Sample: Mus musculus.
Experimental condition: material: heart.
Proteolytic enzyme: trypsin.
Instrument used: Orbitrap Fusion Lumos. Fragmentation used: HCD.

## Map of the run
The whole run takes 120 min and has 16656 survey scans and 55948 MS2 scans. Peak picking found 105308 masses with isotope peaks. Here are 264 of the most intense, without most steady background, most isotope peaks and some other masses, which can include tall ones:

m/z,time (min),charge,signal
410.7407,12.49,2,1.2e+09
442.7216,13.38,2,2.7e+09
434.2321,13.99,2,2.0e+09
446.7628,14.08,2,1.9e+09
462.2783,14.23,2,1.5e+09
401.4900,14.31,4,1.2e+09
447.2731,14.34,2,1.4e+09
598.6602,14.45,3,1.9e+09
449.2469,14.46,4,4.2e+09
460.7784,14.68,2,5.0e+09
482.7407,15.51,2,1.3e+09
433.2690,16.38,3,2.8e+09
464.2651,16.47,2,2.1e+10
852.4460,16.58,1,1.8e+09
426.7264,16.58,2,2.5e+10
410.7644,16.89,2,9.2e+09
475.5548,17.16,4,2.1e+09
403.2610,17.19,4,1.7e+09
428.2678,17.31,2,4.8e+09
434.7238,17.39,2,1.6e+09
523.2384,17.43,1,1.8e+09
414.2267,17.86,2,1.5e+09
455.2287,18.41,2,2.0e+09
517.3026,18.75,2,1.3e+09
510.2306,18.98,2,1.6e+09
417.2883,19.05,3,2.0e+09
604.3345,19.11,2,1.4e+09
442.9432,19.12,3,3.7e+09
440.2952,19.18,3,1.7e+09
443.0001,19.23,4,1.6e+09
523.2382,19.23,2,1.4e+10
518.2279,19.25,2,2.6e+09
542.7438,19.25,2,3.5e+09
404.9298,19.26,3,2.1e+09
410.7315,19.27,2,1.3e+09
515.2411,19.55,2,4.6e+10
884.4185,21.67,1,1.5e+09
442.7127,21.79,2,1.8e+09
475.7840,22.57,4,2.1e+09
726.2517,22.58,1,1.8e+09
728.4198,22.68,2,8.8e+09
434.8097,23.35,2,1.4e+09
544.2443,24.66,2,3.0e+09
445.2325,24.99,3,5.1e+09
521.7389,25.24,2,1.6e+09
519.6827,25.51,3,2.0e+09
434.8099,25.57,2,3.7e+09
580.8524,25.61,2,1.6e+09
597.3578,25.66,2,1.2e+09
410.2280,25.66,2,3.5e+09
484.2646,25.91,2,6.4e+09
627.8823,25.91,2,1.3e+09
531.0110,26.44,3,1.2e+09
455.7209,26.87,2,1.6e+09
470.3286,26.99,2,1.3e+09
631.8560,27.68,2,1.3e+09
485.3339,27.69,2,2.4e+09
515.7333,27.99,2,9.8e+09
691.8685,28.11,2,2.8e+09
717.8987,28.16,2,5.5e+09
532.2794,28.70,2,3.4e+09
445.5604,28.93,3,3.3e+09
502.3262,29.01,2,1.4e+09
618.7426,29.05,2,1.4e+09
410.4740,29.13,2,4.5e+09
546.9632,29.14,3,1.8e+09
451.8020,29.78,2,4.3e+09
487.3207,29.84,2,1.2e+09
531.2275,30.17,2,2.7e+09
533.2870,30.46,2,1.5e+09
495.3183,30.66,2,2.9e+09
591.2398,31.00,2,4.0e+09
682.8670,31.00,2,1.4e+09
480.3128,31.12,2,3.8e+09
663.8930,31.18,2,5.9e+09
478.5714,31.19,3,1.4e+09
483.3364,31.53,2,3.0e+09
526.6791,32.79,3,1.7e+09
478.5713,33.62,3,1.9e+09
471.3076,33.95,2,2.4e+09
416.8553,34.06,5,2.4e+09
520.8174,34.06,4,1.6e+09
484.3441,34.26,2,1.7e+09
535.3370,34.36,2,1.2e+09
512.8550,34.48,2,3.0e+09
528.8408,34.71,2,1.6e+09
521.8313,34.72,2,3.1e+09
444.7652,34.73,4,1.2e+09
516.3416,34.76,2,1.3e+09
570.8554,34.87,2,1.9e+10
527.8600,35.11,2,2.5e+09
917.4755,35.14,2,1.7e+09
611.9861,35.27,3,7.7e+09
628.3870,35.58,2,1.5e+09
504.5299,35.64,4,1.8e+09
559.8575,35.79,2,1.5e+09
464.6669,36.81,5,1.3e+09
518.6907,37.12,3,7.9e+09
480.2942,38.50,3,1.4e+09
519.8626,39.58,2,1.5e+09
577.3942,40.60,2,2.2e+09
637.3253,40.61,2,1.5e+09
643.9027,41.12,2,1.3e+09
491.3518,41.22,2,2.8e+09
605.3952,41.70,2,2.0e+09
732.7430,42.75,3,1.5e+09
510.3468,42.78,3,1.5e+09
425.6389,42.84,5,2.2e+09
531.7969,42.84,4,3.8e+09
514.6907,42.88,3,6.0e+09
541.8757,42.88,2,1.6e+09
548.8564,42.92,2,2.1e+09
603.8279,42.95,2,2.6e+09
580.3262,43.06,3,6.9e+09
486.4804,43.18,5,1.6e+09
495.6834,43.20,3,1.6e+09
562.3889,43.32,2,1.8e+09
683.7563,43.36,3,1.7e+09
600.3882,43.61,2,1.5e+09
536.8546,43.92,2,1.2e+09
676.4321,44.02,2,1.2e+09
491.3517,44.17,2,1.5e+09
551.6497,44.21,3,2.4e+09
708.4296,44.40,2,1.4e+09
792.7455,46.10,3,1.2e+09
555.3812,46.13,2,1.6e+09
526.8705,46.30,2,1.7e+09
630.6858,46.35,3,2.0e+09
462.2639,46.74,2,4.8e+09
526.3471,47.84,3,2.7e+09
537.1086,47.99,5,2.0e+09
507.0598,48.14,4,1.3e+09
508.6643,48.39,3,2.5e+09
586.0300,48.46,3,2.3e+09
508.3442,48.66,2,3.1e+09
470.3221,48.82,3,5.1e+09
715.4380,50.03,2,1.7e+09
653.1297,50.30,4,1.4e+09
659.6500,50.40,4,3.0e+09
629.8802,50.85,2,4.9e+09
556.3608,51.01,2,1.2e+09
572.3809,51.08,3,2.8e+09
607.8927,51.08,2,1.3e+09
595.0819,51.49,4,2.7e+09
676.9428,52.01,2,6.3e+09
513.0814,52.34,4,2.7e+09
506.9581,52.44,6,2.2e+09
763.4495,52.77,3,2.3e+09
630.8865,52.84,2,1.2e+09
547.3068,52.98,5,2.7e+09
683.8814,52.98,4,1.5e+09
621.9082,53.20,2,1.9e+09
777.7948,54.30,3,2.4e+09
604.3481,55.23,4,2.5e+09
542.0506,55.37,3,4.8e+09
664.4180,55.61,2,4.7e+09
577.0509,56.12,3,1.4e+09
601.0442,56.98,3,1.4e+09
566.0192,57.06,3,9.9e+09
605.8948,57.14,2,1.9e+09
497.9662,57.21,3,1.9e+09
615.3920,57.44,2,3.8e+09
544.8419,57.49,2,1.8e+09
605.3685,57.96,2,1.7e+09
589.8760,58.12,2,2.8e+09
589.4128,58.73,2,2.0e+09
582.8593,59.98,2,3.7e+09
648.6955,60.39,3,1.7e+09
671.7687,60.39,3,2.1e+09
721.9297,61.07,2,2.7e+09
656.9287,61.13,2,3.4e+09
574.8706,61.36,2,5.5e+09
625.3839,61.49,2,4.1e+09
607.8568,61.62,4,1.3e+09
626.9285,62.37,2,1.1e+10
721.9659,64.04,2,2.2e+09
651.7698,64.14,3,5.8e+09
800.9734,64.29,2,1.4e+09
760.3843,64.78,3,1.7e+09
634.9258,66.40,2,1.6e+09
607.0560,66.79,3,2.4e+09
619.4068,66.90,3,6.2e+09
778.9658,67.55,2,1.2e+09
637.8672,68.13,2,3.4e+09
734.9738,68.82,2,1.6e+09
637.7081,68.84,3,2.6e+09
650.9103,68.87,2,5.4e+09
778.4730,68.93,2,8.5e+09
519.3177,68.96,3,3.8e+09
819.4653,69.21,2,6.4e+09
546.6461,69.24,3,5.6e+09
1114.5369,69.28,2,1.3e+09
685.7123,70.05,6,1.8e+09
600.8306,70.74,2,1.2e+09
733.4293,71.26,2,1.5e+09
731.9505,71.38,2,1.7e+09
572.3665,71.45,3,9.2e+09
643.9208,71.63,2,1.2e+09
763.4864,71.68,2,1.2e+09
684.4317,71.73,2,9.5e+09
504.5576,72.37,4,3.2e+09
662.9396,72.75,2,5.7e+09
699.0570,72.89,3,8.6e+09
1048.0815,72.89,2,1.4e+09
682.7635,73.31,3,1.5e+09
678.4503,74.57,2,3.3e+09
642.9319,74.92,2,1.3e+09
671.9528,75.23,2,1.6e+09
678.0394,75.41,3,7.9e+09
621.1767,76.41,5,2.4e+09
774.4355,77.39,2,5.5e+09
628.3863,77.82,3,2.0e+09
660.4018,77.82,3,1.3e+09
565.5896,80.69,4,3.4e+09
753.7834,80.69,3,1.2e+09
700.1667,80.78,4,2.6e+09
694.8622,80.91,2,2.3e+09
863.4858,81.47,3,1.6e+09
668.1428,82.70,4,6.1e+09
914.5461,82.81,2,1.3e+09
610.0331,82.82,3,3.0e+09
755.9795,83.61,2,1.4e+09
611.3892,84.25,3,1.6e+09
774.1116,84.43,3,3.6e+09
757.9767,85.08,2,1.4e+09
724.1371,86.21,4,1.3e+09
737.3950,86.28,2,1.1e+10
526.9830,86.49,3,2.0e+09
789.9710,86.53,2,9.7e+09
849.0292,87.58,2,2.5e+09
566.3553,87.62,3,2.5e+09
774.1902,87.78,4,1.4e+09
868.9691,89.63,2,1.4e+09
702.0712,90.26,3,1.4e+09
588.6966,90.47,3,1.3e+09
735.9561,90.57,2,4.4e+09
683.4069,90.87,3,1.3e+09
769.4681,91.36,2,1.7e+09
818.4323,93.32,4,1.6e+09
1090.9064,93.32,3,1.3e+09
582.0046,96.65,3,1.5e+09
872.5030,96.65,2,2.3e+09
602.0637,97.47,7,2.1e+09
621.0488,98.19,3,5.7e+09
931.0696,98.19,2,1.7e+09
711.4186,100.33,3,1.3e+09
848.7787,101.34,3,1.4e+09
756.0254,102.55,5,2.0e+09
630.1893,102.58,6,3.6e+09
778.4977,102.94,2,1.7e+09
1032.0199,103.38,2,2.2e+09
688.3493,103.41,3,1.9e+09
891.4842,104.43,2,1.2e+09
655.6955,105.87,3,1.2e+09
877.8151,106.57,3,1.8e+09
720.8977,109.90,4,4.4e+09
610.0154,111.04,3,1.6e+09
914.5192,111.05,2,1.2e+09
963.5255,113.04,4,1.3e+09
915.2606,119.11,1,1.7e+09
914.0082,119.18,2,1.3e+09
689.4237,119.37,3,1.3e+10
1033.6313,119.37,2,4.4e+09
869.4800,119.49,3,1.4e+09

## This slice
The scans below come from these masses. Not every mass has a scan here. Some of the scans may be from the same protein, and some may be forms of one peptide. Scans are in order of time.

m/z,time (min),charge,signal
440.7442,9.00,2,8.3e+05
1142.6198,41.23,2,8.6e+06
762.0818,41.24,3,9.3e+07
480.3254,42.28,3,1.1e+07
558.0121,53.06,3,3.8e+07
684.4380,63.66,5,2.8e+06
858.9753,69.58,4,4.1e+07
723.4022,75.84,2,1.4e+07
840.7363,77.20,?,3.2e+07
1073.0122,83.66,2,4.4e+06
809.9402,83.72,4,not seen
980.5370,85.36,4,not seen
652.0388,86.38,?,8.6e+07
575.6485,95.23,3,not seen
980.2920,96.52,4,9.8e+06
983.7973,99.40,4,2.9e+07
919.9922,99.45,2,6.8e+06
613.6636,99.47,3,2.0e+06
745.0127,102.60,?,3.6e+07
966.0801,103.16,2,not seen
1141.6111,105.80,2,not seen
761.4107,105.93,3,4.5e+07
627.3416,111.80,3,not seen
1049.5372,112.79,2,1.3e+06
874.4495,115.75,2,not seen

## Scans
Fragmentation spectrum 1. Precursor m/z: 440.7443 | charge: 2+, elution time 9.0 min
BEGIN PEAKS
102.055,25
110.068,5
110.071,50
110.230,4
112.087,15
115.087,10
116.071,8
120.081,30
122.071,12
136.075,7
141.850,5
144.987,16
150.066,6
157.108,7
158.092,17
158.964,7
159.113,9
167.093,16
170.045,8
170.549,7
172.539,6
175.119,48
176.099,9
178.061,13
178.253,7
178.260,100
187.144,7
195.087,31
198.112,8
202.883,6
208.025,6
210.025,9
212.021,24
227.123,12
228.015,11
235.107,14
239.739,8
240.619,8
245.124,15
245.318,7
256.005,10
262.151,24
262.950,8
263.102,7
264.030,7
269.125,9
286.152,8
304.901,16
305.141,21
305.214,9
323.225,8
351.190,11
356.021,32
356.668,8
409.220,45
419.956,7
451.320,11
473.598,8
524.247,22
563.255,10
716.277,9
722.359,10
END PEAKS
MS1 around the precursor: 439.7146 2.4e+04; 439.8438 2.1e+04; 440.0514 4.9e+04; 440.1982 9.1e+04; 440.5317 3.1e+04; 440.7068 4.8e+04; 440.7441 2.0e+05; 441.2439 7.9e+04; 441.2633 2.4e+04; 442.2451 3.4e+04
Peptide call: none found

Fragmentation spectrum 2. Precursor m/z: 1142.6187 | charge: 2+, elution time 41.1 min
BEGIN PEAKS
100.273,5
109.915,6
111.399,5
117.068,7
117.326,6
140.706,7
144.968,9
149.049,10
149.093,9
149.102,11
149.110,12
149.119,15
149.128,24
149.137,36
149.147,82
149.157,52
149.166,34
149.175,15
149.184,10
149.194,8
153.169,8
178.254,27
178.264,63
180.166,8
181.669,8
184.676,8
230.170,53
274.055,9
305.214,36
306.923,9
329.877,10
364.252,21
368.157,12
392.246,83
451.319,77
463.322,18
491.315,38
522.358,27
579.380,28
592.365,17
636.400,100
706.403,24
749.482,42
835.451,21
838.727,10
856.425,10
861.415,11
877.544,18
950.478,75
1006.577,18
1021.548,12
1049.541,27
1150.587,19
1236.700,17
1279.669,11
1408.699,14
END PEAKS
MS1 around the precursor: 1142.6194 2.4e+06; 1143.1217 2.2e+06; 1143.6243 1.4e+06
Peptide call: (+304.21)-SVTNEDVTQEQLGGAK(+304.21)
ID confidence: high, 99%
From: Propionyl-CoA carboxylase beta chain, mitochondrial (Pccb, Q99MN9)
Annotation: cleaved tag at 305.214, a1 at 364.252, b1 at 392.246, y1 at 451.319, a2 at 463.322, b2 at 491.315, y2 at 522.358, y3 at 579.380, b3 at 592.365, y4 at 636.400, b4 at 706.403, y5 at 749.482, b5 at 835.451, y6 at 877.544, b6 at 950.478, y7 at 1006.577, a7 at 1021.548, b7 at 1049.541, b8 at 1150.587

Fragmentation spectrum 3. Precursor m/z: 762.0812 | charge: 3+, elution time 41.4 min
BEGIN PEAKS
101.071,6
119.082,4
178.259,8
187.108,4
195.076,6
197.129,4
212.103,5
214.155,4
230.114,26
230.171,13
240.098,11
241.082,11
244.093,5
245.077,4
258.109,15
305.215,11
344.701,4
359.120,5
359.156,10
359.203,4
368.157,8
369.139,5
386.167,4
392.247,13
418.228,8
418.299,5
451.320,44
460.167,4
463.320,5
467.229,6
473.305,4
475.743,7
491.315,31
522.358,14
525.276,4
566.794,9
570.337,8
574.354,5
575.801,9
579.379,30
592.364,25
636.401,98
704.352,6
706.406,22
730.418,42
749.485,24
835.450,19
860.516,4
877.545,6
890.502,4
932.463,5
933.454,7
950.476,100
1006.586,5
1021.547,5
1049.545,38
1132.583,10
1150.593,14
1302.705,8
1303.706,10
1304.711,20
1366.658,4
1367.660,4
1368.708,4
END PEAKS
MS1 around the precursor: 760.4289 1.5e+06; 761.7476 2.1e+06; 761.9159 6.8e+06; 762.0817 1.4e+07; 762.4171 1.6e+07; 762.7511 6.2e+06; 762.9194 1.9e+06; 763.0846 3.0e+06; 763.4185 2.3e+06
Same neutral mass as scan 2, at another charge and at about the same time. The peaks in common include that scan's b8, y1, y2, y3, y4, y5, y6 and y7.
Peptide call: (+304.21)-SVTNEDVTQEQLGGAK(+304.21)
ID confidence: high, 99%
From: Propionyl-CoA carboxylase beta chain, mitochondrial (Pccb, Q99MN9)
Annotation: imm. Q at 101.071, int(TQ-H2O) at 212.103, int(TQ) at 230.114, int(QE-H2O) at 240.098, int(NE) at 244.093, int(ED) at 245.077, int(QE) at 258.109, cleaved tag at 305.215, int(NED) at 359.120, int(TQE) at 359.156, int(QEQ-H2O) at 368.157, int(QEQ) at 386.167, b1 at 392.247, y1 at 451.320, int(TNED) at 460.167, a2 at 463.320, b2-H2O at 473.305, b2 at 491.315, y2 at 522.358, b3-H2O at 574.354, y3 at 579.379, b3 at 592.364, y4 at 636.401, b4 at 706.406, y5 at 749.485, b5 at 835.450, y6-NH3 at 860.516, y6 at 877.545, b6-H2O at 932.463, b6-NH3 at 933.454, b6 at 950.476, y7 at 1006.586, a7 at 1021.547, b7 at 1049.545, b8-H2O at 1132.583, b8 at 1150.593

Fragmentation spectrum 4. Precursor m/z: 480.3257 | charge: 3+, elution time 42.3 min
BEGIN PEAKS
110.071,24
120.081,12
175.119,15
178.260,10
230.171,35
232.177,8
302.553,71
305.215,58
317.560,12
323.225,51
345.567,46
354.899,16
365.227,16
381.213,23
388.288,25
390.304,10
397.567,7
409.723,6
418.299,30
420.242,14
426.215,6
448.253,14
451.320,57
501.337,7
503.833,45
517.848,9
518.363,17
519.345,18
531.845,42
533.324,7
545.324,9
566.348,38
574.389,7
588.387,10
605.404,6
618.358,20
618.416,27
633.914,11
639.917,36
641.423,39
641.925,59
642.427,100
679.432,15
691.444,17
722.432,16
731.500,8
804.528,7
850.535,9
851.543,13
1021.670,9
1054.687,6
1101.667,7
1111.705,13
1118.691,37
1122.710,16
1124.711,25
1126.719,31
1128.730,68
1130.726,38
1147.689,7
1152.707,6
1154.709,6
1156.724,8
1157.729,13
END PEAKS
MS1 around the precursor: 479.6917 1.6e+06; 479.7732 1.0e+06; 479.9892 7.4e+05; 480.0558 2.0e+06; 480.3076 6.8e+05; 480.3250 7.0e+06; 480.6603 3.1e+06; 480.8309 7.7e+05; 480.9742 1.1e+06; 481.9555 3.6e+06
Peptide call: (+304.21)-ITVITRK(+304.21)
ID confidence: fairly high, 90%
From: Propionyl-CoA carboxylase beta chain, mitochondrial (Pccb, Q99MN9)
Annotation: cleaved tag at 305.215, a1 at 390.304, b1 at 418.299, y1 at 451.320, b2-H2O at 501.337, b2 at 519.345, b3 at 618.416, y3-NH3 at 691.444, b4 at 731.500, y4-NH3 at 804.528, y6 at 1021.670

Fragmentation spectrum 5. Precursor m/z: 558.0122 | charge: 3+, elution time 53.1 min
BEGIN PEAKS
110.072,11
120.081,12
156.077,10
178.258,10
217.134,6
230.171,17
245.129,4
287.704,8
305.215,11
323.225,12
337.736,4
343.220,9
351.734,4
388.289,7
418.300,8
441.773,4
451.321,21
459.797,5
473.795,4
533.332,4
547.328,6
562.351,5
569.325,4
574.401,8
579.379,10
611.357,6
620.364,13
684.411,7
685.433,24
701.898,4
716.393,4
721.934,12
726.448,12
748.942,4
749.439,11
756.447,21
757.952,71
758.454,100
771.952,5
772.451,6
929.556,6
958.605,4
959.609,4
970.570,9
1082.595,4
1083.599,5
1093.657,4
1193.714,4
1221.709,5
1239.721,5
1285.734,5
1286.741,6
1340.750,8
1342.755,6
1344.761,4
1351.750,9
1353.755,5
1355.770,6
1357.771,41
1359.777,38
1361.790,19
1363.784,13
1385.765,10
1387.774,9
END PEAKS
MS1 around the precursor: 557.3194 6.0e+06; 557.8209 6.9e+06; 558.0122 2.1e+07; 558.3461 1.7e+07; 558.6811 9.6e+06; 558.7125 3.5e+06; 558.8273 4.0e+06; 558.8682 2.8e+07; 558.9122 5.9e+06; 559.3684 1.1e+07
Peptide call: (+304.21)-LRQPFFQK(+304.21)
ID confidence: high, 99%
From: Protein SET (Set, Q9EQU5)
Annotation: imm. F at 120.081, b2++ at 287.704, cleaved tag at 305.215, b3-NH3++ at 343.220, b3++ at 351.734, b1 at 418.300, y1 at 451.321, b5++ at 473.795, b6++ at 547.328, y2-NH3 at 562.351, b2 at 574.401, y2 at 579.379, b7++ at 611.357, b3-NH3 at 685.433, y3 at 726.448, b5-NH3 at 929.556, y5 at 970.570, b6 at 1093.657, a7 at 1193.714, b7 at 1221.709

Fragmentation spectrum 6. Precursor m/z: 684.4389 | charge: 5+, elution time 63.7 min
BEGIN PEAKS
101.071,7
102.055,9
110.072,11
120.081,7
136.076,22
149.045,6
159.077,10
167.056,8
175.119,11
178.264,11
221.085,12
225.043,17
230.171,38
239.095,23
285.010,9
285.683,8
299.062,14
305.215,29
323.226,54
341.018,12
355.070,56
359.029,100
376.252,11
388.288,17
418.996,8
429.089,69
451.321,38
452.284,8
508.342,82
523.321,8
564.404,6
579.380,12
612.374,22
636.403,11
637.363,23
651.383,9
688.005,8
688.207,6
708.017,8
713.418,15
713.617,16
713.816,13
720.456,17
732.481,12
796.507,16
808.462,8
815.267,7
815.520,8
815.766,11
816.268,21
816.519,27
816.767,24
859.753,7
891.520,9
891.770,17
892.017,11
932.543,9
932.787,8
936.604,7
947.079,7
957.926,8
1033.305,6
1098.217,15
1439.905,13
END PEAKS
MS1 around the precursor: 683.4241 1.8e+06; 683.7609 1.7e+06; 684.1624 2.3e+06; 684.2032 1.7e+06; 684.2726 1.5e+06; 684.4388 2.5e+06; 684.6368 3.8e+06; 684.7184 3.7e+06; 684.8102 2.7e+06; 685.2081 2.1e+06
Peptide call: (+304.21)-FANPGK(+304.21)PILK(+304.21)PNK(+304.21)PLILANR
ID confidence: fairly high, 90%
From: Small ribosomal subunit protein mS37 (Chchd1, Q9CQA6)
Annotation: imm. F at 120.081, y1 at 175.119, cleaved tag at 305.215, b1 at 452.284, b2 at 523.321, b6++ at 612.374, b3 at 637.363, y10++ at 720.456, y14+++ at 732.481, y7 at 796.507, y11++ at 936.604, y14++ at 1098.217, y10 at 1439.905

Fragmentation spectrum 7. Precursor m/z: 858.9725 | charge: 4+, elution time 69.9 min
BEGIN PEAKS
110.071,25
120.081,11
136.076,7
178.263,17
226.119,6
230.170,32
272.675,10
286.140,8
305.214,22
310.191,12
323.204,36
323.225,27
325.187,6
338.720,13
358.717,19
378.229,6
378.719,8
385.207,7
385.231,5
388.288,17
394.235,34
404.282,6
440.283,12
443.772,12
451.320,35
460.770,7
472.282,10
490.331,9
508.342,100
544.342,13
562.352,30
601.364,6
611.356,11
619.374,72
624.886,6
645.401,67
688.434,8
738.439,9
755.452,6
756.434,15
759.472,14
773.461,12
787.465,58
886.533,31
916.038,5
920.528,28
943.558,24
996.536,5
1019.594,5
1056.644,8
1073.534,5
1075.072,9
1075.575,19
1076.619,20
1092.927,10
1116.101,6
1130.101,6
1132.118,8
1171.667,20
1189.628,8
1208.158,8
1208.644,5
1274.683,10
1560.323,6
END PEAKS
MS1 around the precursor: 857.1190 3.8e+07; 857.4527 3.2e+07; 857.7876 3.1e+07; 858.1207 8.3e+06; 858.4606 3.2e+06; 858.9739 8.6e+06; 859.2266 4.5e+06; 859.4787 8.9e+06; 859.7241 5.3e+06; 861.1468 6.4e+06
Peptide call: (+304.21)-AK(+304.21)N(-17.03)TAIGIDLGTTYSC(+57.02)VGVFQHGK(+304.21)
ID confidence: very low, 35%
From: Heat shock 70 kDa protein 1B (Hspa1b, P17879) (or a close relative), if the peptide is right
Annotation: imm. H at 110.071, imm. F at 120.081, imm. Y at 136.076, int(GID) at 286.140, cleaved tag at 305.214, y3++ at 323.204, y4-NH3++ at 378.719, y1 at 451.320, y5++ at 460.770, y2-H2O at 490.331, y2 at 508.342, y3 at 645.401, b9++ at 738.439, y4-H2O at 755.452, y4-NH3 at 756.434, y4 at 773.461, y5 at 920.528, y6 at 1019.594, y7 at 1076.619

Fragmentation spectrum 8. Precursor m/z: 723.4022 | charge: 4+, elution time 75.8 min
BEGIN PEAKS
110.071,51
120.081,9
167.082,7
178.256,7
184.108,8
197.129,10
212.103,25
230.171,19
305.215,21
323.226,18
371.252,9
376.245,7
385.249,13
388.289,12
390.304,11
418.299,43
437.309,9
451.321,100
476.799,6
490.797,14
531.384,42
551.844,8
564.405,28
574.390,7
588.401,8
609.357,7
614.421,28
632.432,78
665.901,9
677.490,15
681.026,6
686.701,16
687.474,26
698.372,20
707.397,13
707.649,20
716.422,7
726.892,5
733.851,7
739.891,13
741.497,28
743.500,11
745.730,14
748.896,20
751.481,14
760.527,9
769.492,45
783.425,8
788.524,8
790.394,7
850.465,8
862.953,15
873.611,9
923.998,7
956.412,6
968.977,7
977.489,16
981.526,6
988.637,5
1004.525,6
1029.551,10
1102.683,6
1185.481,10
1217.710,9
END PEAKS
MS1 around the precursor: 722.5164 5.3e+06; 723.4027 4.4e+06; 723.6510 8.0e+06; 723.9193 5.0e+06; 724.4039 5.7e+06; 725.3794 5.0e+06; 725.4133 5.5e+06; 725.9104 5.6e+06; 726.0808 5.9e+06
Peptide call: (+304.21)-IITHPNFNGN(-17.03)TLDNDIM(+15.99)LIK(+304.21)
ID confidence: very low, 20%
Competing matches: (+304.21)-IITHPNFN(-17.03)GNTLDNDIM(+15.99)LIK(+304.21) (very low, 20%)
From: Trypsin (P00761, Sus scrofa), a common contaminant, if the peptide is right
Annotation for the leading candidate: imm. H at 110.071, imm. F at 120.081, int(PN-CO) at 184.108, int(PN) at 212.103, cleaved tag at 305.215, b4-H2O++ at 376.245, b4++ at 385.249, a1 at 390.304, b1 at 418.299, y1 at 451.321, b6++ at 490.797, b2 at 531.384, y2 at 564.405, b3-H2O at 614.421, b3 at 632.432, y3 at 677.490, b10++ at 698.372, parent-CH4SO++++ at 707.397, parent-CH4SO++++ isotope at 707.649, b11-H2O++ at 739.891, a4 at 741.497, b11++ at 748.896, b4-H2O at 751.481, y4-CH4SO at 760.527, b4 at 769.492, b13++ at 862.953, y5-CH4SO at 873.611, b15-NH3++ at 968.977, b15++ at 977.489, y6-CH4SO at 988.637, y7-CH4SO at 1102.683, y8-CH4SO at 1217.710

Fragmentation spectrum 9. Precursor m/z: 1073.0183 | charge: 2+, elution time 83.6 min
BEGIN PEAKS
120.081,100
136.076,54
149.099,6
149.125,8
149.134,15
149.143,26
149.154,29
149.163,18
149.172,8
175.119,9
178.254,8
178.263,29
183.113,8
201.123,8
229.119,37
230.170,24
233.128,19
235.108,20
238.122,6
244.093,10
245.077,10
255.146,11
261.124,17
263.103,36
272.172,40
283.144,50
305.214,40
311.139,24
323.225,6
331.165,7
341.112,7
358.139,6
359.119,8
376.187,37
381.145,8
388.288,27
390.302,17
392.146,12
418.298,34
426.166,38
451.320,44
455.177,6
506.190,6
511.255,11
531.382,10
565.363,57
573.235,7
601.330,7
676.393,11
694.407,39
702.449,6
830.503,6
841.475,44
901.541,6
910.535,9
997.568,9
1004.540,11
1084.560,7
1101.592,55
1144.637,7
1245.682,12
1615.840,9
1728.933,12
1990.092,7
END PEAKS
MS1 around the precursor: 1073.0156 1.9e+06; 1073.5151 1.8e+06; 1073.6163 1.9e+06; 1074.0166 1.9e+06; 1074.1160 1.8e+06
Peptide call: IDFYFDENPYFENK(+304.21)
ID confidence: high, 99%
From: Protein SET (Set, Q9EQU5)
Annotation: imm. F at 120.081, imm. Y at 136.076, a2 at 201.123, b2 at 229.119, cleaved tag at 305.214, int(DEN-H2O) at 341.112, int(DEN) at 359.119, b3 at 376.187, int(FDE) at 392.146, int(DFY) at 426.166, y1 at 451.320, int(FDEN) at 506.190, y2 at 565.363, int(DFYF) at 573.235, y3-H2O at 676.393, y3 at 694.407, y4 at 841.475, y5 at 1004.540, y6-NH3 at 1084.560, y6 at 1101.592

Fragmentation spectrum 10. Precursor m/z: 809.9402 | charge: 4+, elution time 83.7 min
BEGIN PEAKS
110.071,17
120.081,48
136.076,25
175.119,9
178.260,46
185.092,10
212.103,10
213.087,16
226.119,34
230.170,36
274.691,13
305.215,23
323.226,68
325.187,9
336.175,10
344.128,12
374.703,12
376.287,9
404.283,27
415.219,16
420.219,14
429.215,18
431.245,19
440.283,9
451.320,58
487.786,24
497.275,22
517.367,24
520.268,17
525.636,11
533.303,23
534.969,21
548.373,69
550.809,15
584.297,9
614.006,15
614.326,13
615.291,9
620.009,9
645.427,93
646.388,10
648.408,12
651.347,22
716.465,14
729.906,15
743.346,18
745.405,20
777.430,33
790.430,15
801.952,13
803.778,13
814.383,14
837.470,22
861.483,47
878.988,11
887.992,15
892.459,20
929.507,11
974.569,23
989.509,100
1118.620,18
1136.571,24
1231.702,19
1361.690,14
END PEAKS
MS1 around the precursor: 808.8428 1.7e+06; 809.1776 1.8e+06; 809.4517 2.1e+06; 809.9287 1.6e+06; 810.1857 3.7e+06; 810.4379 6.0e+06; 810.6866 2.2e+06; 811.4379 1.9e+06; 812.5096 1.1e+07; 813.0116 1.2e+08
Peptide call: (+304.21)-VC(+57.02)SPIISGLYQGAGAPGAGGFGAQAPPK(+304.21)
ID confidence: fairly high, 90%
From: Heat shock 70 kDa protein 1B (Hspa1b, P17879)
Annotation: imm. F at 120.081, imm. Y at 136.076, int(GAP) at 226.119, y2++ at 274.691, cleaved tag at 305.215, a1 at 376.287, b1 at 404.283, y1 at 451.320, y2 at 548.373, y3 at 645.427, b3 at 651.347, y4 at 716.465, y13++ at 729.906, b5 at 861.483, b6 at 974.569, b8 at 1118.620, b9 at 1231.702

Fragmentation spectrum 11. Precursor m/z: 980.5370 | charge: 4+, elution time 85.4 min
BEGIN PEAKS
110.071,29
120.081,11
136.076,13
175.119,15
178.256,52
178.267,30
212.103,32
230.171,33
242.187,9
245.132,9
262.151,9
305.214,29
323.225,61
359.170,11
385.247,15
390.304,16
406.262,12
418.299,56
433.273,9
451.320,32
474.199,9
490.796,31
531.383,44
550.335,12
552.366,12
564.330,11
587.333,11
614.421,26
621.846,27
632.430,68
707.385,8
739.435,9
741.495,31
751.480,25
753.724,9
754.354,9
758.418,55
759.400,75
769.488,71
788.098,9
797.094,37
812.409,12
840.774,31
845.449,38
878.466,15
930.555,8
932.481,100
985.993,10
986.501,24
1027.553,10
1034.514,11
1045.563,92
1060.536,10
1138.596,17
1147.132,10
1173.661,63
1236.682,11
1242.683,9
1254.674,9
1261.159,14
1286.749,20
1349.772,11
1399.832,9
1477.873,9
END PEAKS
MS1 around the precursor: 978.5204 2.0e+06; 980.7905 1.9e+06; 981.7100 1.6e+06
Peptide call: (+304.21)-IITHPNFN(+0.98)GNTLDNDIMLIK(+304.21)LSSPATLNSR
ID confidence: high, 98%
From: Trypsin (P00761, Sus scrofa), a common contaminant
Annotation: imm. H at 110.071, imm. F at 120.081, y1 at 175.119, int(PN) at 212.103, int(IM) at 245.132, y2 at 262.151, cleaved tag at 305.214, y3-NH3 at 359.170, b4++ at 385.247, a1 at 390.304, b1 at 418.299, int(PNFN(+0.98)) at 474.199, b6++ at 490.796, b2 at 531.383, b7++ at 564.330, b3-H2O at 614.421, b8++ at 621.846, b3 at 632.430, y11++ at 739.435, a4 at 741.495, b4-H2O at 751.480, y7 at 758.418, b4 at 769.488, y8 at 845.449, y9 at 932.481, y10-H2O at 1027.553, b16-NH3++ at 1034.514, y10 at 1045.563, b8 at 1242.683, y11 at 1477.873

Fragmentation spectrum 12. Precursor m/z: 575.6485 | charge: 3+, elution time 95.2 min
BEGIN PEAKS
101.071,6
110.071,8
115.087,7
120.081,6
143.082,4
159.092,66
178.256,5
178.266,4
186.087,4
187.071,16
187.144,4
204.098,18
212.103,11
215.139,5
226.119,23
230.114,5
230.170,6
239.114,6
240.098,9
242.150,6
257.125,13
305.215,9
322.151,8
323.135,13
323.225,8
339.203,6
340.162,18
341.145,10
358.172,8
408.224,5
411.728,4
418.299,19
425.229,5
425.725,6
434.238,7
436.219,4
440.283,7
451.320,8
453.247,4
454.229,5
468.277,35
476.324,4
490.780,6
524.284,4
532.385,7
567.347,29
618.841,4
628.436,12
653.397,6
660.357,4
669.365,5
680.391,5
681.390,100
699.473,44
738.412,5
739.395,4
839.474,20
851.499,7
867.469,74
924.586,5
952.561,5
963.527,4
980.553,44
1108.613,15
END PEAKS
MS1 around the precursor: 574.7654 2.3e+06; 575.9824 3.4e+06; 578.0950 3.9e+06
Peptide call: (+304.21)-YVNWIQQTIAAN
ID confidence: high, 99%
From: Trypsin (P00761, Sus scrofa), a common contaminant
Annotation: imm. Q at 101.071, int(AA-CO) at 115.087, int(AA) at 143.082, imm. W at 159.092, y2-H2O at 186.087, y2-NH3 at 187.071, int(TI-CO) at 187.144, y2 at 204.098, int(QT-H2O) at 212.103, int(TI) at 215.139, int(QT) at 230.114, int(IQ) at 242.150, y3-H2O at 257.125, cleaved tag at 305.215, int(QQT-H2O) at 340.162, int(QQT) at 358.172, a1 at 440.283, b1 at 468.277, b2 at 567.347, a3 at 653.397, b3 at 681.390, a4 at 839.474, b4 at 867.469, a5 at 952.561, b5-NH3 at 963.527, b5 at 980.553, b6 at 1108.613

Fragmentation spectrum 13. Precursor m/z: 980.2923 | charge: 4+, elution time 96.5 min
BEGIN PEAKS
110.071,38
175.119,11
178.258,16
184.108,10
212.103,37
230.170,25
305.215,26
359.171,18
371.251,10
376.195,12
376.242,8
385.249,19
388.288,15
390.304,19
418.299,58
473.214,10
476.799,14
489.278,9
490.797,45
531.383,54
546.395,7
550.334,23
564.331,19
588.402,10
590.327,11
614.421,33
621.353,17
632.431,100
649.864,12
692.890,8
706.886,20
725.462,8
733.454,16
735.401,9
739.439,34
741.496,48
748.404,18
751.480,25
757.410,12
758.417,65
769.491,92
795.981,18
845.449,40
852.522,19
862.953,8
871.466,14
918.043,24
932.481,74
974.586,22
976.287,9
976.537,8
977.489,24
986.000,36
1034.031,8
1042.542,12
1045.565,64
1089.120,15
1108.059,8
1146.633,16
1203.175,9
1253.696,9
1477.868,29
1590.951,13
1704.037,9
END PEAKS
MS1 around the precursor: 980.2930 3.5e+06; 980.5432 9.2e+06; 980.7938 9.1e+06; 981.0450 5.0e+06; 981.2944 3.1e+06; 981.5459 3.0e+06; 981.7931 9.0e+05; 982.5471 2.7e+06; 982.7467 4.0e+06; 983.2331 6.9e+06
Against scan 11, the neutral mass is about 0.98 Da lighter. Shared peaks include scan 11's b7++, y1, y7, y8, y9, y10, y11 and y11++. Shifted by that mass, divided by the ion's charge: scan 11's b8++ to 621.353.
Peptide call: (+304.21)-IITHPNFNGNTLDNDIMLIK(+304.21)LSSPATLNSR
ID confidence: high, 99%
From: Trypsin (P00761, Sus scrofa), a common contaminant
Annotation: imm. H at 110.071, y1 at 175.119, int(PN-CO) at 184.108, int(PN) at 212.103, cleaved tag at 305.215, y3-NH3 at 359.171, y3 at 376.195, b4-H2O++ at 376.242, b4++ at 385.249, a1 at 390.304, b1 at 418.299, int(PNFN) at 473.214, y4 at 489.278, b6++ at 490.797, b2 at 531.383, int(IK(+304.21)) at 546.395, b7++ at 564.331, y5 at 590.327, b3-H2O at 614.421, b8++ at 621.353, b3 at 632.431, b9++ at 649.864, b10++ at 706.886, y11++ at 739.439, a4 at 741.496, b11-H2O++ at 748.404, b4-H2O at 751.480, b11++ at 757.410, y7 at 758.417, b4 at 769.491, y12++ at 795.981, y8 at 845.449, y13++ at 852.522, b13-NH3++ at 862.953, b13++ at 871.466, y14++ at 918.043, y9 at 932.481, y15++ at 974.586, b15-NH3++ at 977.489, b15++ at 986.000, b16-NH3++ at 1034.031, b16++ at 1042.542, y10 at 1045.565, y17++ at 1089.120, b17++ at 1108.059, y18++ at 1146.633, y19++ at 1203.175, y20++ at 1253.696, y11 at 1477.868, y12 at 1590.951, y13 at 1704.037

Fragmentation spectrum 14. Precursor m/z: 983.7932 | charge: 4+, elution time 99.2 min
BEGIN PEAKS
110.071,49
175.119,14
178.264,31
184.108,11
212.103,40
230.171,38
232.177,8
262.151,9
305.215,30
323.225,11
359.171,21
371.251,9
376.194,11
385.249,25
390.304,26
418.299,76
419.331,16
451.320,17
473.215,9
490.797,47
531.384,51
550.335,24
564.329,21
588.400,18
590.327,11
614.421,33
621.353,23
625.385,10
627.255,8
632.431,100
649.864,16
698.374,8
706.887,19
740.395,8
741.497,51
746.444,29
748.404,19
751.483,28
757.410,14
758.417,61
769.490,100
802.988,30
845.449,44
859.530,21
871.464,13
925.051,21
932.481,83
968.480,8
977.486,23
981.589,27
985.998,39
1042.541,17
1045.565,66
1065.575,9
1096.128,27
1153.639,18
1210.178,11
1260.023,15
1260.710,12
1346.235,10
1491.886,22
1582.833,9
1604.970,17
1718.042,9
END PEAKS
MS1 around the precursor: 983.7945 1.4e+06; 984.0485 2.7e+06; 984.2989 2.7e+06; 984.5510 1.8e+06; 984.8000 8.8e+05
Peptide call: unknown

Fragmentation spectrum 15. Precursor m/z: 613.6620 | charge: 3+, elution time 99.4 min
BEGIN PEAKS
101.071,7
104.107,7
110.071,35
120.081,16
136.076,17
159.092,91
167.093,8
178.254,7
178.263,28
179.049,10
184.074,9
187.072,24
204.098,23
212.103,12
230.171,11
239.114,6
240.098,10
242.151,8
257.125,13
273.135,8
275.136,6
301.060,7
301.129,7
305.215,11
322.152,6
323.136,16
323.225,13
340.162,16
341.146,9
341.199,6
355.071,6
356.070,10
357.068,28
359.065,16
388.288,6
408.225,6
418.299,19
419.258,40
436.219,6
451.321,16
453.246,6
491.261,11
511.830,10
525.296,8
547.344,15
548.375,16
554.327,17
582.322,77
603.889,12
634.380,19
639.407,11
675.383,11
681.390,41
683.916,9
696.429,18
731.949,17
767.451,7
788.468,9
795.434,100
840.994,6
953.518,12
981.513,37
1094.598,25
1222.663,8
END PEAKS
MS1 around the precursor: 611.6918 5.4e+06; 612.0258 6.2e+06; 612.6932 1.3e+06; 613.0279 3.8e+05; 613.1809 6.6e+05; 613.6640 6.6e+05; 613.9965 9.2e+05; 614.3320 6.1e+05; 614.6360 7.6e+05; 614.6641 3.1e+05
Against scan 12, this peptide measures about 114.04 Da heavier. Recurring here: scan 12's y2. Shifted by that mass: that scan's b1 to 582.322 (b2 here), b2 to 681.390 (b3 here), b3 to 795.434 (b4 here), b4 to 981.513 (b5 here), b5 to 1094.598 (b6 here).
Peptide call: (+304.21)-NYVNWIQQTIAAN
ID confidence: high, 99%
From: Trypsin (P00761, Sus scrofa), a common contaminant
Annotation: imm. Q at 101.071, imm. Y at 136.076, imm. W at 159.092, y2-NH3 at 187.072, y2 at 204.098, int(IQ) at 242.151, y3-H2O at 257.125, int(NW-CO) at 273.135, y3 at 275.136, int(NW) at 301.129, cleaved tag at 305.215, b1 at 419.258, a2 at 554.327, b2 at 582.322, b3 at 681.390, b4 at 795.434, a5 at 953.518, b5 at 981.513, b6 at 1094.598, b7 at 1222.663

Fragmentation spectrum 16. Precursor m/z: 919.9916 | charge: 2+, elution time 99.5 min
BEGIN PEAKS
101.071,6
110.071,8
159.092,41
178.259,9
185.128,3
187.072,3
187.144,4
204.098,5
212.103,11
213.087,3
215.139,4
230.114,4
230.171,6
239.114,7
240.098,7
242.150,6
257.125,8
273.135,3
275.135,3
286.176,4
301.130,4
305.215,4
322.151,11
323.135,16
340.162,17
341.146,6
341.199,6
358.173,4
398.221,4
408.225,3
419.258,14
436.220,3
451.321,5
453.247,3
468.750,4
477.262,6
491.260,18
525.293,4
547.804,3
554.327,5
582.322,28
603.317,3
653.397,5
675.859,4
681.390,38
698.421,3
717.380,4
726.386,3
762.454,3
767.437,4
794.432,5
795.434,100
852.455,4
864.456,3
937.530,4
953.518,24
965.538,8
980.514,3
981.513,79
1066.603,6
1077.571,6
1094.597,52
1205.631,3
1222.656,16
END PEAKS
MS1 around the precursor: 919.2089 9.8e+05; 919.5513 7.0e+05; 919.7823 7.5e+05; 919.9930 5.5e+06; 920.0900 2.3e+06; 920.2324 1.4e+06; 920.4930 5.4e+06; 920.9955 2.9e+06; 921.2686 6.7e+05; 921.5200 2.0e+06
The same neutral mass as scan 15, at another charge and at about the same time. Shared peaks include scan 15's b2, b3, b4, b5, b6, b7, y2 and y3.
Peptide call: (+304.21)-NYVNWIQQTIAAN
ID confidence: high, 99%
From: Trypsin (P00761, Sus scrofa), a common contaminant
Annotation: imm. Q at 101.071, imm. W at 159.092, int(IA) at 185.128, y2-NH3 at 187.072, int(TI-CO) at 187.144, y2 at 204.098, int(QT-H2O) at 212.103, int(TI) at 215.139, int(QT) at 230.114, int(IQ) at 242.150, y3-H2O at 257.125, int(NW-CO) at 273.135, y3 at 275.135, int(TIA) at 286.176, int(NW) at 301.130, cleaved tag at 305.215, int(QQT-H2O) at 340.162, int(QQT) at 358.173, b1 at 419.258, a2 at 554.327, b2 at 582.322, a3 at 653.397, b3 at 681.390, a4 at 767.437, b4 at 795.434, a5 at 953.518, b5 at 981.513, a6 at 1066.603, b6-NH3 at 1077.571, b6 at 1094.597, b7-NH3 at 1205.631, b7 at 1222.656

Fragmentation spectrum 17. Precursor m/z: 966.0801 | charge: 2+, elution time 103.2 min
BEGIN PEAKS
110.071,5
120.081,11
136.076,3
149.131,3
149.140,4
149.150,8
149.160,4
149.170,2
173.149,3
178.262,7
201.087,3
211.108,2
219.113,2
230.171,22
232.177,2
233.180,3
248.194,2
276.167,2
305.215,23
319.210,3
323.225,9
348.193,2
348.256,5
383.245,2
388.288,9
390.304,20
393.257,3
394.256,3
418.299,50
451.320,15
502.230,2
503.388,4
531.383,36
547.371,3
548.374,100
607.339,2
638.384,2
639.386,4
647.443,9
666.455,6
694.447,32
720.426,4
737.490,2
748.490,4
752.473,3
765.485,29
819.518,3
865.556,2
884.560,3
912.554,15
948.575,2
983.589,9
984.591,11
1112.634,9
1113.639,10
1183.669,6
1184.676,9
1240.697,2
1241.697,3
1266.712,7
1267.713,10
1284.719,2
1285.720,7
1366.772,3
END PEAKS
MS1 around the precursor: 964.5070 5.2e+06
Peptide call: (+304.21)-LLYAFAEATVPK(+304.21)
ID confidence: high, 99%
From: Propionyl-CoA carboxylase beta chain, mitochondrial (Pccb, Q99MN9)
Annotation: imm. F at 120.081, imm. Y at 136.076, int(AE) at 201.087, int(AF) at 219.113, cleaved tag at 305.215, int(LYA) at 348.193, a1 at 390.304, b1 at 418.299, y1 at 451.320, a2 at 503.388, b2 at 531.383, y2 at 548.374, y3 at 647.443, a3 at 666.455, b3 at 694.447, a4 at 737.490, y4 at 748.490, b4 at 765.485, a5 at 884.560, b5 at 912.554, y6 at 948.575, b6 at 983.589, b6 isotope at 984.591, b7 at 1112.634, b7 isotope at 1113.639, b8 at 1183.669, b9-H2O at 1266.712, b9-H2O isotope at 1267.713, b9 at 1284.719

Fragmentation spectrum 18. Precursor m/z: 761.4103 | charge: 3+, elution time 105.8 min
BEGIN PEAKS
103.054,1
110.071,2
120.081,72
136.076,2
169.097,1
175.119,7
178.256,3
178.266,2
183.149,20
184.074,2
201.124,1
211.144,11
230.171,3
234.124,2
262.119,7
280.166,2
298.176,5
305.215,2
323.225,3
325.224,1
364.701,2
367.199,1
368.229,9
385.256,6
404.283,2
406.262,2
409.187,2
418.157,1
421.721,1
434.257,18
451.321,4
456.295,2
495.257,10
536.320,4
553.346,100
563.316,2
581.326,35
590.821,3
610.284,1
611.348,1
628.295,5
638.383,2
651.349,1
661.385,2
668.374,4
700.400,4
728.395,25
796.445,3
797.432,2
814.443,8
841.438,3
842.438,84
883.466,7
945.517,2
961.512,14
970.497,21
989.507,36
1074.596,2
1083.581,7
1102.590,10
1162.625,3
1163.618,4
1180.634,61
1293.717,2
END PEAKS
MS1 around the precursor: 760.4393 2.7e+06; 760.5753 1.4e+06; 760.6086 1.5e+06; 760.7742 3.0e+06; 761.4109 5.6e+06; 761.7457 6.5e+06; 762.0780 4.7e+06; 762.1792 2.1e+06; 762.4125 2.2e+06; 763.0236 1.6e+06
Peptide call: (+304.21)-EFFNFLPLSSQDPAPIR
ID confidence: high, 99%
From: Propionyl-CoA carboxylase beta chain, mitochondrial (Pccb, Q99MN9)
Annotation: imm. F at 120.081, int(PA) at 169.097, y1 at 175.119, int(LP-CO) at 183.149, int(LS) at 201.124, int(LP) at 211.144, int(FN-CO) at 234.124, int(FN) at 262.119, int(PLS-H2O) at 280.166, int(PLS) at 298.176, cleaved tag at 305.215, y3-NH3 at 368.229, y3 at 385.256, a1 at 406.262, int(FFN) at 409.187, int(SSQD) at 418.157, b1 at 434.257, y4 at 456.295, y5-NH3 at 536.320, y5 at 553.346, b2-H2O at 563.316, b2 at 581.326, y11++ at 590.821, int(PLSSQD) at 628.295, y6-NH3 at 651.349, y6 at 668.374, a3 at 700.400, b3 at 728.395, a4 at 814.443, b4 at 842.438, y8 at 883.466, a5 at 961.512, y9 at 970.497, b5 at 989.507, a6 at 1074.596, y10 at 1083.581, b6 at 1102.590, y11-H2O at 1162.625, y11-H2O isotope at 1163.618, y11 at 1180.634, y12 at 1293.717

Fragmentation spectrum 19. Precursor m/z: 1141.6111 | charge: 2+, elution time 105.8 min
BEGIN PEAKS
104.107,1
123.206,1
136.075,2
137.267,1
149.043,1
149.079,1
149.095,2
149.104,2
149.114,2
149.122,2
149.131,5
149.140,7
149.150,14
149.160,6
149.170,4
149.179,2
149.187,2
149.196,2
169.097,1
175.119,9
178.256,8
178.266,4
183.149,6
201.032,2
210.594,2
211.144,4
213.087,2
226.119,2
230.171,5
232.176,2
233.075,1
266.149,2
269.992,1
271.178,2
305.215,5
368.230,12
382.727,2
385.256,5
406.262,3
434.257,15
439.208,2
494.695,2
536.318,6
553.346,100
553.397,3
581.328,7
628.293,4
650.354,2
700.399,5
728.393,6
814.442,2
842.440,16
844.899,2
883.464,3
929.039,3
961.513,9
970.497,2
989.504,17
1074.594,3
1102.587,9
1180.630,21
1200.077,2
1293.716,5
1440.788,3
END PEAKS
The same neutral mass as scan 18, in a different charge state and at about the same time. The peaks in common include that scan's b6, y1, y3, y5, y8, y9, y11 and y12.
Peptide call: (+304.21)-EFFNFLPLSSQDPAPIR
ID confidence: high, 99%
From: Propionyl-CoA carboxylase beta chain, mitochondrial (Pccb, Q99MN9)
Annotation: int(PA) at 169.097, y1 at 175.119, int(LP-CO) at 183.149, int(LP) at 211.144, int(DP) at 213.087, int(PAP) at 266.149, y2-NH3 at 271.178, cleaved tag at 305.215, y3-NH3 at 368.230, y3 at 385.256, a1 at 406.262, b1 at 434.257, y5-NH3 at 536.318, y5 at 553.346, b2 at 581.328, int(PLSSQD) at 628.293, a3 at 700.399, b3 at 728.393, a4 at 814.442, b4 at 842.440, y8 at 883.464, a5 at 961.513, y9 at 970.497, b5 at 989.504, a6 at 1074.594, b6 at 1102.587, y11 at 1180.630, y12 at 1293.716, y13 at 1440.788

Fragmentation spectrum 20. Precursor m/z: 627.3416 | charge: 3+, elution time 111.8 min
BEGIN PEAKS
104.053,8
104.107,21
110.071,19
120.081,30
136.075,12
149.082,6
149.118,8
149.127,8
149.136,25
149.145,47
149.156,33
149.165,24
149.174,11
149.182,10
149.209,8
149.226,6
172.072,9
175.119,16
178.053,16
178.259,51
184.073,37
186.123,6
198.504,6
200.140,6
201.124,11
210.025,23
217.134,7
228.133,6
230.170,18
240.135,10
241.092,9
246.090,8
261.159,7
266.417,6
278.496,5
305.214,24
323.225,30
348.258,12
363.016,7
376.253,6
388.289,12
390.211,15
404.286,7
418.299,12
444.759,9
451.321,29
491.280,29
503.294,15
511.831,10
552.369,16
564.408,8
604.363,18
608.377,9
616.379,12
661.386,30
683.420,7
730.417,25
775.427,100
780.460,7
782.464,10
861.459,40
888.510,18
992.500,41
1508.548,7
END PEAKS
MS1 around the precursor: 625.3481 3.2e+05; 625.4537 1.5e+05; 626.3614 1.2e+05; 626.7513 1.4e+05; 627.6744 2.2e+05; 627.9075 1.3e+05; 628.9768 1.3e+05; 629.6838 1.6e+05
Peptide call: (+304.21)-ADLGNIMMNLLSQR
ID confidence: high, 99%
From: Xin actin-binding repeat-containing protein 2 (Xirp2, Q4U4S6)
Annotation: imm. M at 104.053, y1 at 175.119, cleaved tag at 305.214, a1 at 348.258, b1 at 376.253, y3 at 390.211, b2 at 491.280, y4 at 503.294, b3 at 604.363, y5 at 616.379, b4 at 661.386, y6 at 730.417, b5 at 775.427, y7 at 861.459, b6 at 888.510, y8 at 992.500

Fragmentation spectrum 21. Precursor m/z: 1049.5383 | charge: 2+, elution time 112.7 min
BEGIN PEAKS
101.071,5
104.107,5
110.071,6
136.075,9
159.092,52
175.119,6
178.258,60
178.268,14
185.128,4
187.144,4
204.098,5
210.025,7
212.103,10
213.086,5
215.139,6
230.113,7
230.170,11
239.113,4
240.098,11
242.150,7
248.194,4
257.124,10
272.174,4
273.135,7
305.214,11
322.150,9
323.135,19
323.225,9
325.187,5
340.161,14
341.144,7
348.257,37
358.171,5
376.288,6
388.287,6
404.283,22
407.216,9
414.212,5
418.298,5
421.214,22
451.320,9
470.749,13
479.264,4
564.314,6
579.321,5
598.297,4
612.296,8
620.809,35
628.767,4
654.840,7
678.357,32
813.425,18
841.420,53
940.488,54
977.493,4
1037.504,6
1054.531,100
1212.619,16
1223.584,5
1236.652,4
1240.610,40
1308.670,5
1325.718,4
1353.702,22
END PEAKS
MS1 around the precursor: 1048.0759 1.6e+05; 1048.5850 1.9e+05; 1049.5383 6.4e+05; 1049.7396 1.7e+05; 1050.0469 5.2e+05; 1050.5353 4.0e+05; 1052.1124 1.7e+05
Against scan 16, the neutral mass is about 259.09 Da heavier. Recurring here: scan 16's y2. Moved by the same mass: scan 16's b1 to 678.357 (b3 here), b2 to 841.420 (b4 here), b3 to 940.488 (b5 here), b4 to 1054.531 (b6 here), b5 to 1240.610 (b7 here).
Peptide call: (+304.21)-VC(+57.02)NYVNWIQQTIAAN
ID confidence: high, 99%
From: Trypsin (P00761, Sus scrofa), a common contaminant
Annotation: imm. Q at 101.071, imm. Y at 136.075, imm. W at 159.092, int(IA) at 185.128, int(TI-CO) at 187.144, y2 at 204.098, int(QT-H2O) at 212.103, int(TI) at 215.139, int(QT) at 230.113, int(IQ) at 242.150, y3-H2O at 257.124, cleaved tag at 305.214, int(QQT-H2O) at 340.161, int(QQT) at 358.171, a1 at 376.288, b1 at 404.283, int(NWI) at 414.212, b2 at 564.314, b3 at 678.357, a4 at 813.425, b4 at 841.420, b5 at 940.488, b6-NH3 at 1037.504, b6 at 1054.531, a7 at 1212.619, b7-NH3 at 1223.584, b7 at 1240.610, b8 at 1353.702

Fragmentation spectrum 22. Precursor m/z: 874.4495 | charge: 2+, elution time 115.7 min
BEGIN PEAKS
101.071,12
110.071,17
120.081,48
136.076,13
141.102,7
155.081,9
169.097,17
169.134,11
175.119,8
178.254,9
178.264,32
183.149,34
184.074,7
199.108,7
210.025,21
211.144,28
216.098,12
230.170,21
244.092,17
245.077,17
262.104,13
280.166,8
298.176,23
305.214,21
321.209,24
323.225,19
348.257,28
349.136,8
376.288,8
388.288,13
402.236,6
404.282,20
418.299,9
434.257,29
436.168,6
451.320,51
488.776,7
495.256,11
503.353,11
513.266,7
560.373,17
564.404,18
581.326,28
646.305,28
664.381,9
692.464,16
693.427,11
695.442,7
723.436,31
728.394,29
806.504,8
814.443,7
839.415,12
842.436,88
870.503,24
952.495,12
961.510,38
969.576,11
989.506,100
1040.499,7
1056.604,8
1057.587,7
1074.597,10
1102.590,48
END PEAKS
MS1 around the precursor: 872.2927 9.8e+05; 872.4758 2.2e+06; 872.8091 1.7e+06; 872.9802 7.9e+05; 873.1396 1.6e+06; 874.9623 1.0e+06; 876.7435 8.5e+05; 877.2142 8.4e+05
Compared with scan 19, this peptide measures about 534.32 Da lighter. Recurring here: scan 19's b1, b2, b3, b4, b5 and b6. Moved by the same mass: that scan's y8 to 349.136 (y3 here), y9 to 436.168 (y4 here), y11 to 646.305 (y6 here).
Peptide call: (+304.21)-EFFNFLPLSSQD
ID confidence: high, 99%
From: Propionyl-CoA carboxylase beta chain, mitochondrial (Pccb, Q99MN9)
Annotation: imm. Q at 101.071, imm. F at 120.081, y2-H2O at 244.092, y2-NH3 at 245.077, y2 at 262.104, int(PLS-H2O) at 280.166, int(PLS) at 298.176, cleaved tag at 305.214, y3 at 349.136, b1 at 434.257, y4 at 436.168, int(PLSSQ) at 513.266, b2 at 581.326, y6 at 646.305, b3 at 728.394, a4 at 814.443, b4 at 842.436, a5 at 961.510, b5 at 989.506, a6 at 1074.597, b6 at 1102.590

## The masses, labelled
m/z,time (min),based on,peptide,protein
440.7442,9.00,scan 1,unknown,-
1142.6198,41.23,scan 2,(+304.21)-SVTNEDVTQEQLGGAK(+304.21),Pccb
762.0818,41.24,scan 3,(+304.21)-SVTNEDVTQEQLGGAK(+304.21),Pccb
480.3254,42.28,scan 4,(+304.21)-ITVITRK(+304.21),Pccb
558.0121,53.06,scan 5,(+304.21)-LRQPFFQK(+304.21),Set
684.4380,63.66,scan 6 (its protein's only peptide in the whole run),(+304.21)-FANPGK(+304.21)PILK(+304.21)PNK(+304.21)PLILANR,Chchd1 (rests on one peptide)
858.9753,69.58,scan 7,(+304.21)-AK(+304.21)N(-17.03)TAIGIDLGTTYSC(+57.02)VGVFQHGK(+304.21) (only a guess),"Hspa1b (or a close relative), if the peptide is right"
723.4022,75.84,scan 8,(+304.21)-IITHPNFNGN(-17.03)TLDNDIM(+15.99)LIK(+304.21) (only a guess),"Trypsin (P00761) of Sus scrofa, a contaminant, if the peptide is right"
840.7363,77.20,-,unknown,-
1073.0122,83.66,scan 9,IDFYFDENPYFENK(+304.21),Set
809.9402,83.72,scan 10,(+304.21)-VC(+57.02)SPIISGLYQGAGAPGAGGFGAQAPPK(+304.21),Hspa1b
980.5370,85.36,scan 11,(+304.21)-IITHPNFN(+0.98)GNTLDNDIMLIK(+304.21)LSSPATLNSR,"Trypsin (P00761) of Sus scrofa, a contaminant"
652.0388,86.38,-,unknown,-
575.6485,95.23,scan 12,(+304.21)-YVNWIQQTIAAN,"Trypsin (P00761) of Sus scrofa, a contaminant"
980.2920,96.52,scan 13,(+304.21)-IITHPNFNGNTLDNDIMLIK(+304.21)LSSPATLNSR,"Trypsin (P00761) of Sus scrofa, a contaminant"
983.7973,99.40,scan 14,unknown,-
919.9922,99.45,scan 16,(+304.21)-NYVNWIQQTIAAN,"Trypsin (P00761) of Sus scrofa, a contaminant"
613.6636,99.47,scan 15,(+304.21)-NYVNWIQQTIAAN,"Trypsin (P00761) of Sus scrofa, a contaminant"
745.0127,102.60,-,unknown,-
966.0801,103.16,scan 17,(+304.21)-LLYAFAEATVPK(+304.21),Pccb
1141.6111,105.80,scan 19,(+304.21)-EFFNFLPLSSQDPAPIR,Pccb
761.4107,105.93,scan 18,(+304.21)-EFFNFLPLSSQDPAPIR,Pccb
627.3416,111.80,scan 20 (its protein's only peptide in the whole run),(+304.21)-ADLGNIMMNLLSQR,Xirp2 (rests on one peptide)
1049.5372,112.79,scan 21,(+304.21)-VC(+57.02)NYVNWIQQTIAAN,"Trypsin (P00761) of Sus scrofa, a contaminant"
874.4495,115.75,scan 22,(+304.21)-EFFNFLPLSSQD,Pccb

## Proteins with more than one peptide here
- Scans 2, 3, 4, 17, 18, 19 and 22: 5 peptides of Propionyl-CoA carboxylase beta chain, mitochondrial (Pccb, Q99MN9). These scans cover residues 235-250, 275-291 and 417-435 of its 541 residues.
- Scans 5 and 9: 2 peptides of Protein SET (Set, Q9EQU5). These scans cover residues 75-82 and 136-149 of its 289 residues.
- Scans 11, 12, 13, 15, 16 and 21: 4 peptides of Trypsin (P00761, Sus scrofa), a common contaminant. These scans cover residues 78-107 and 217-231 of its 231 residues. Scan 8 may belong here too.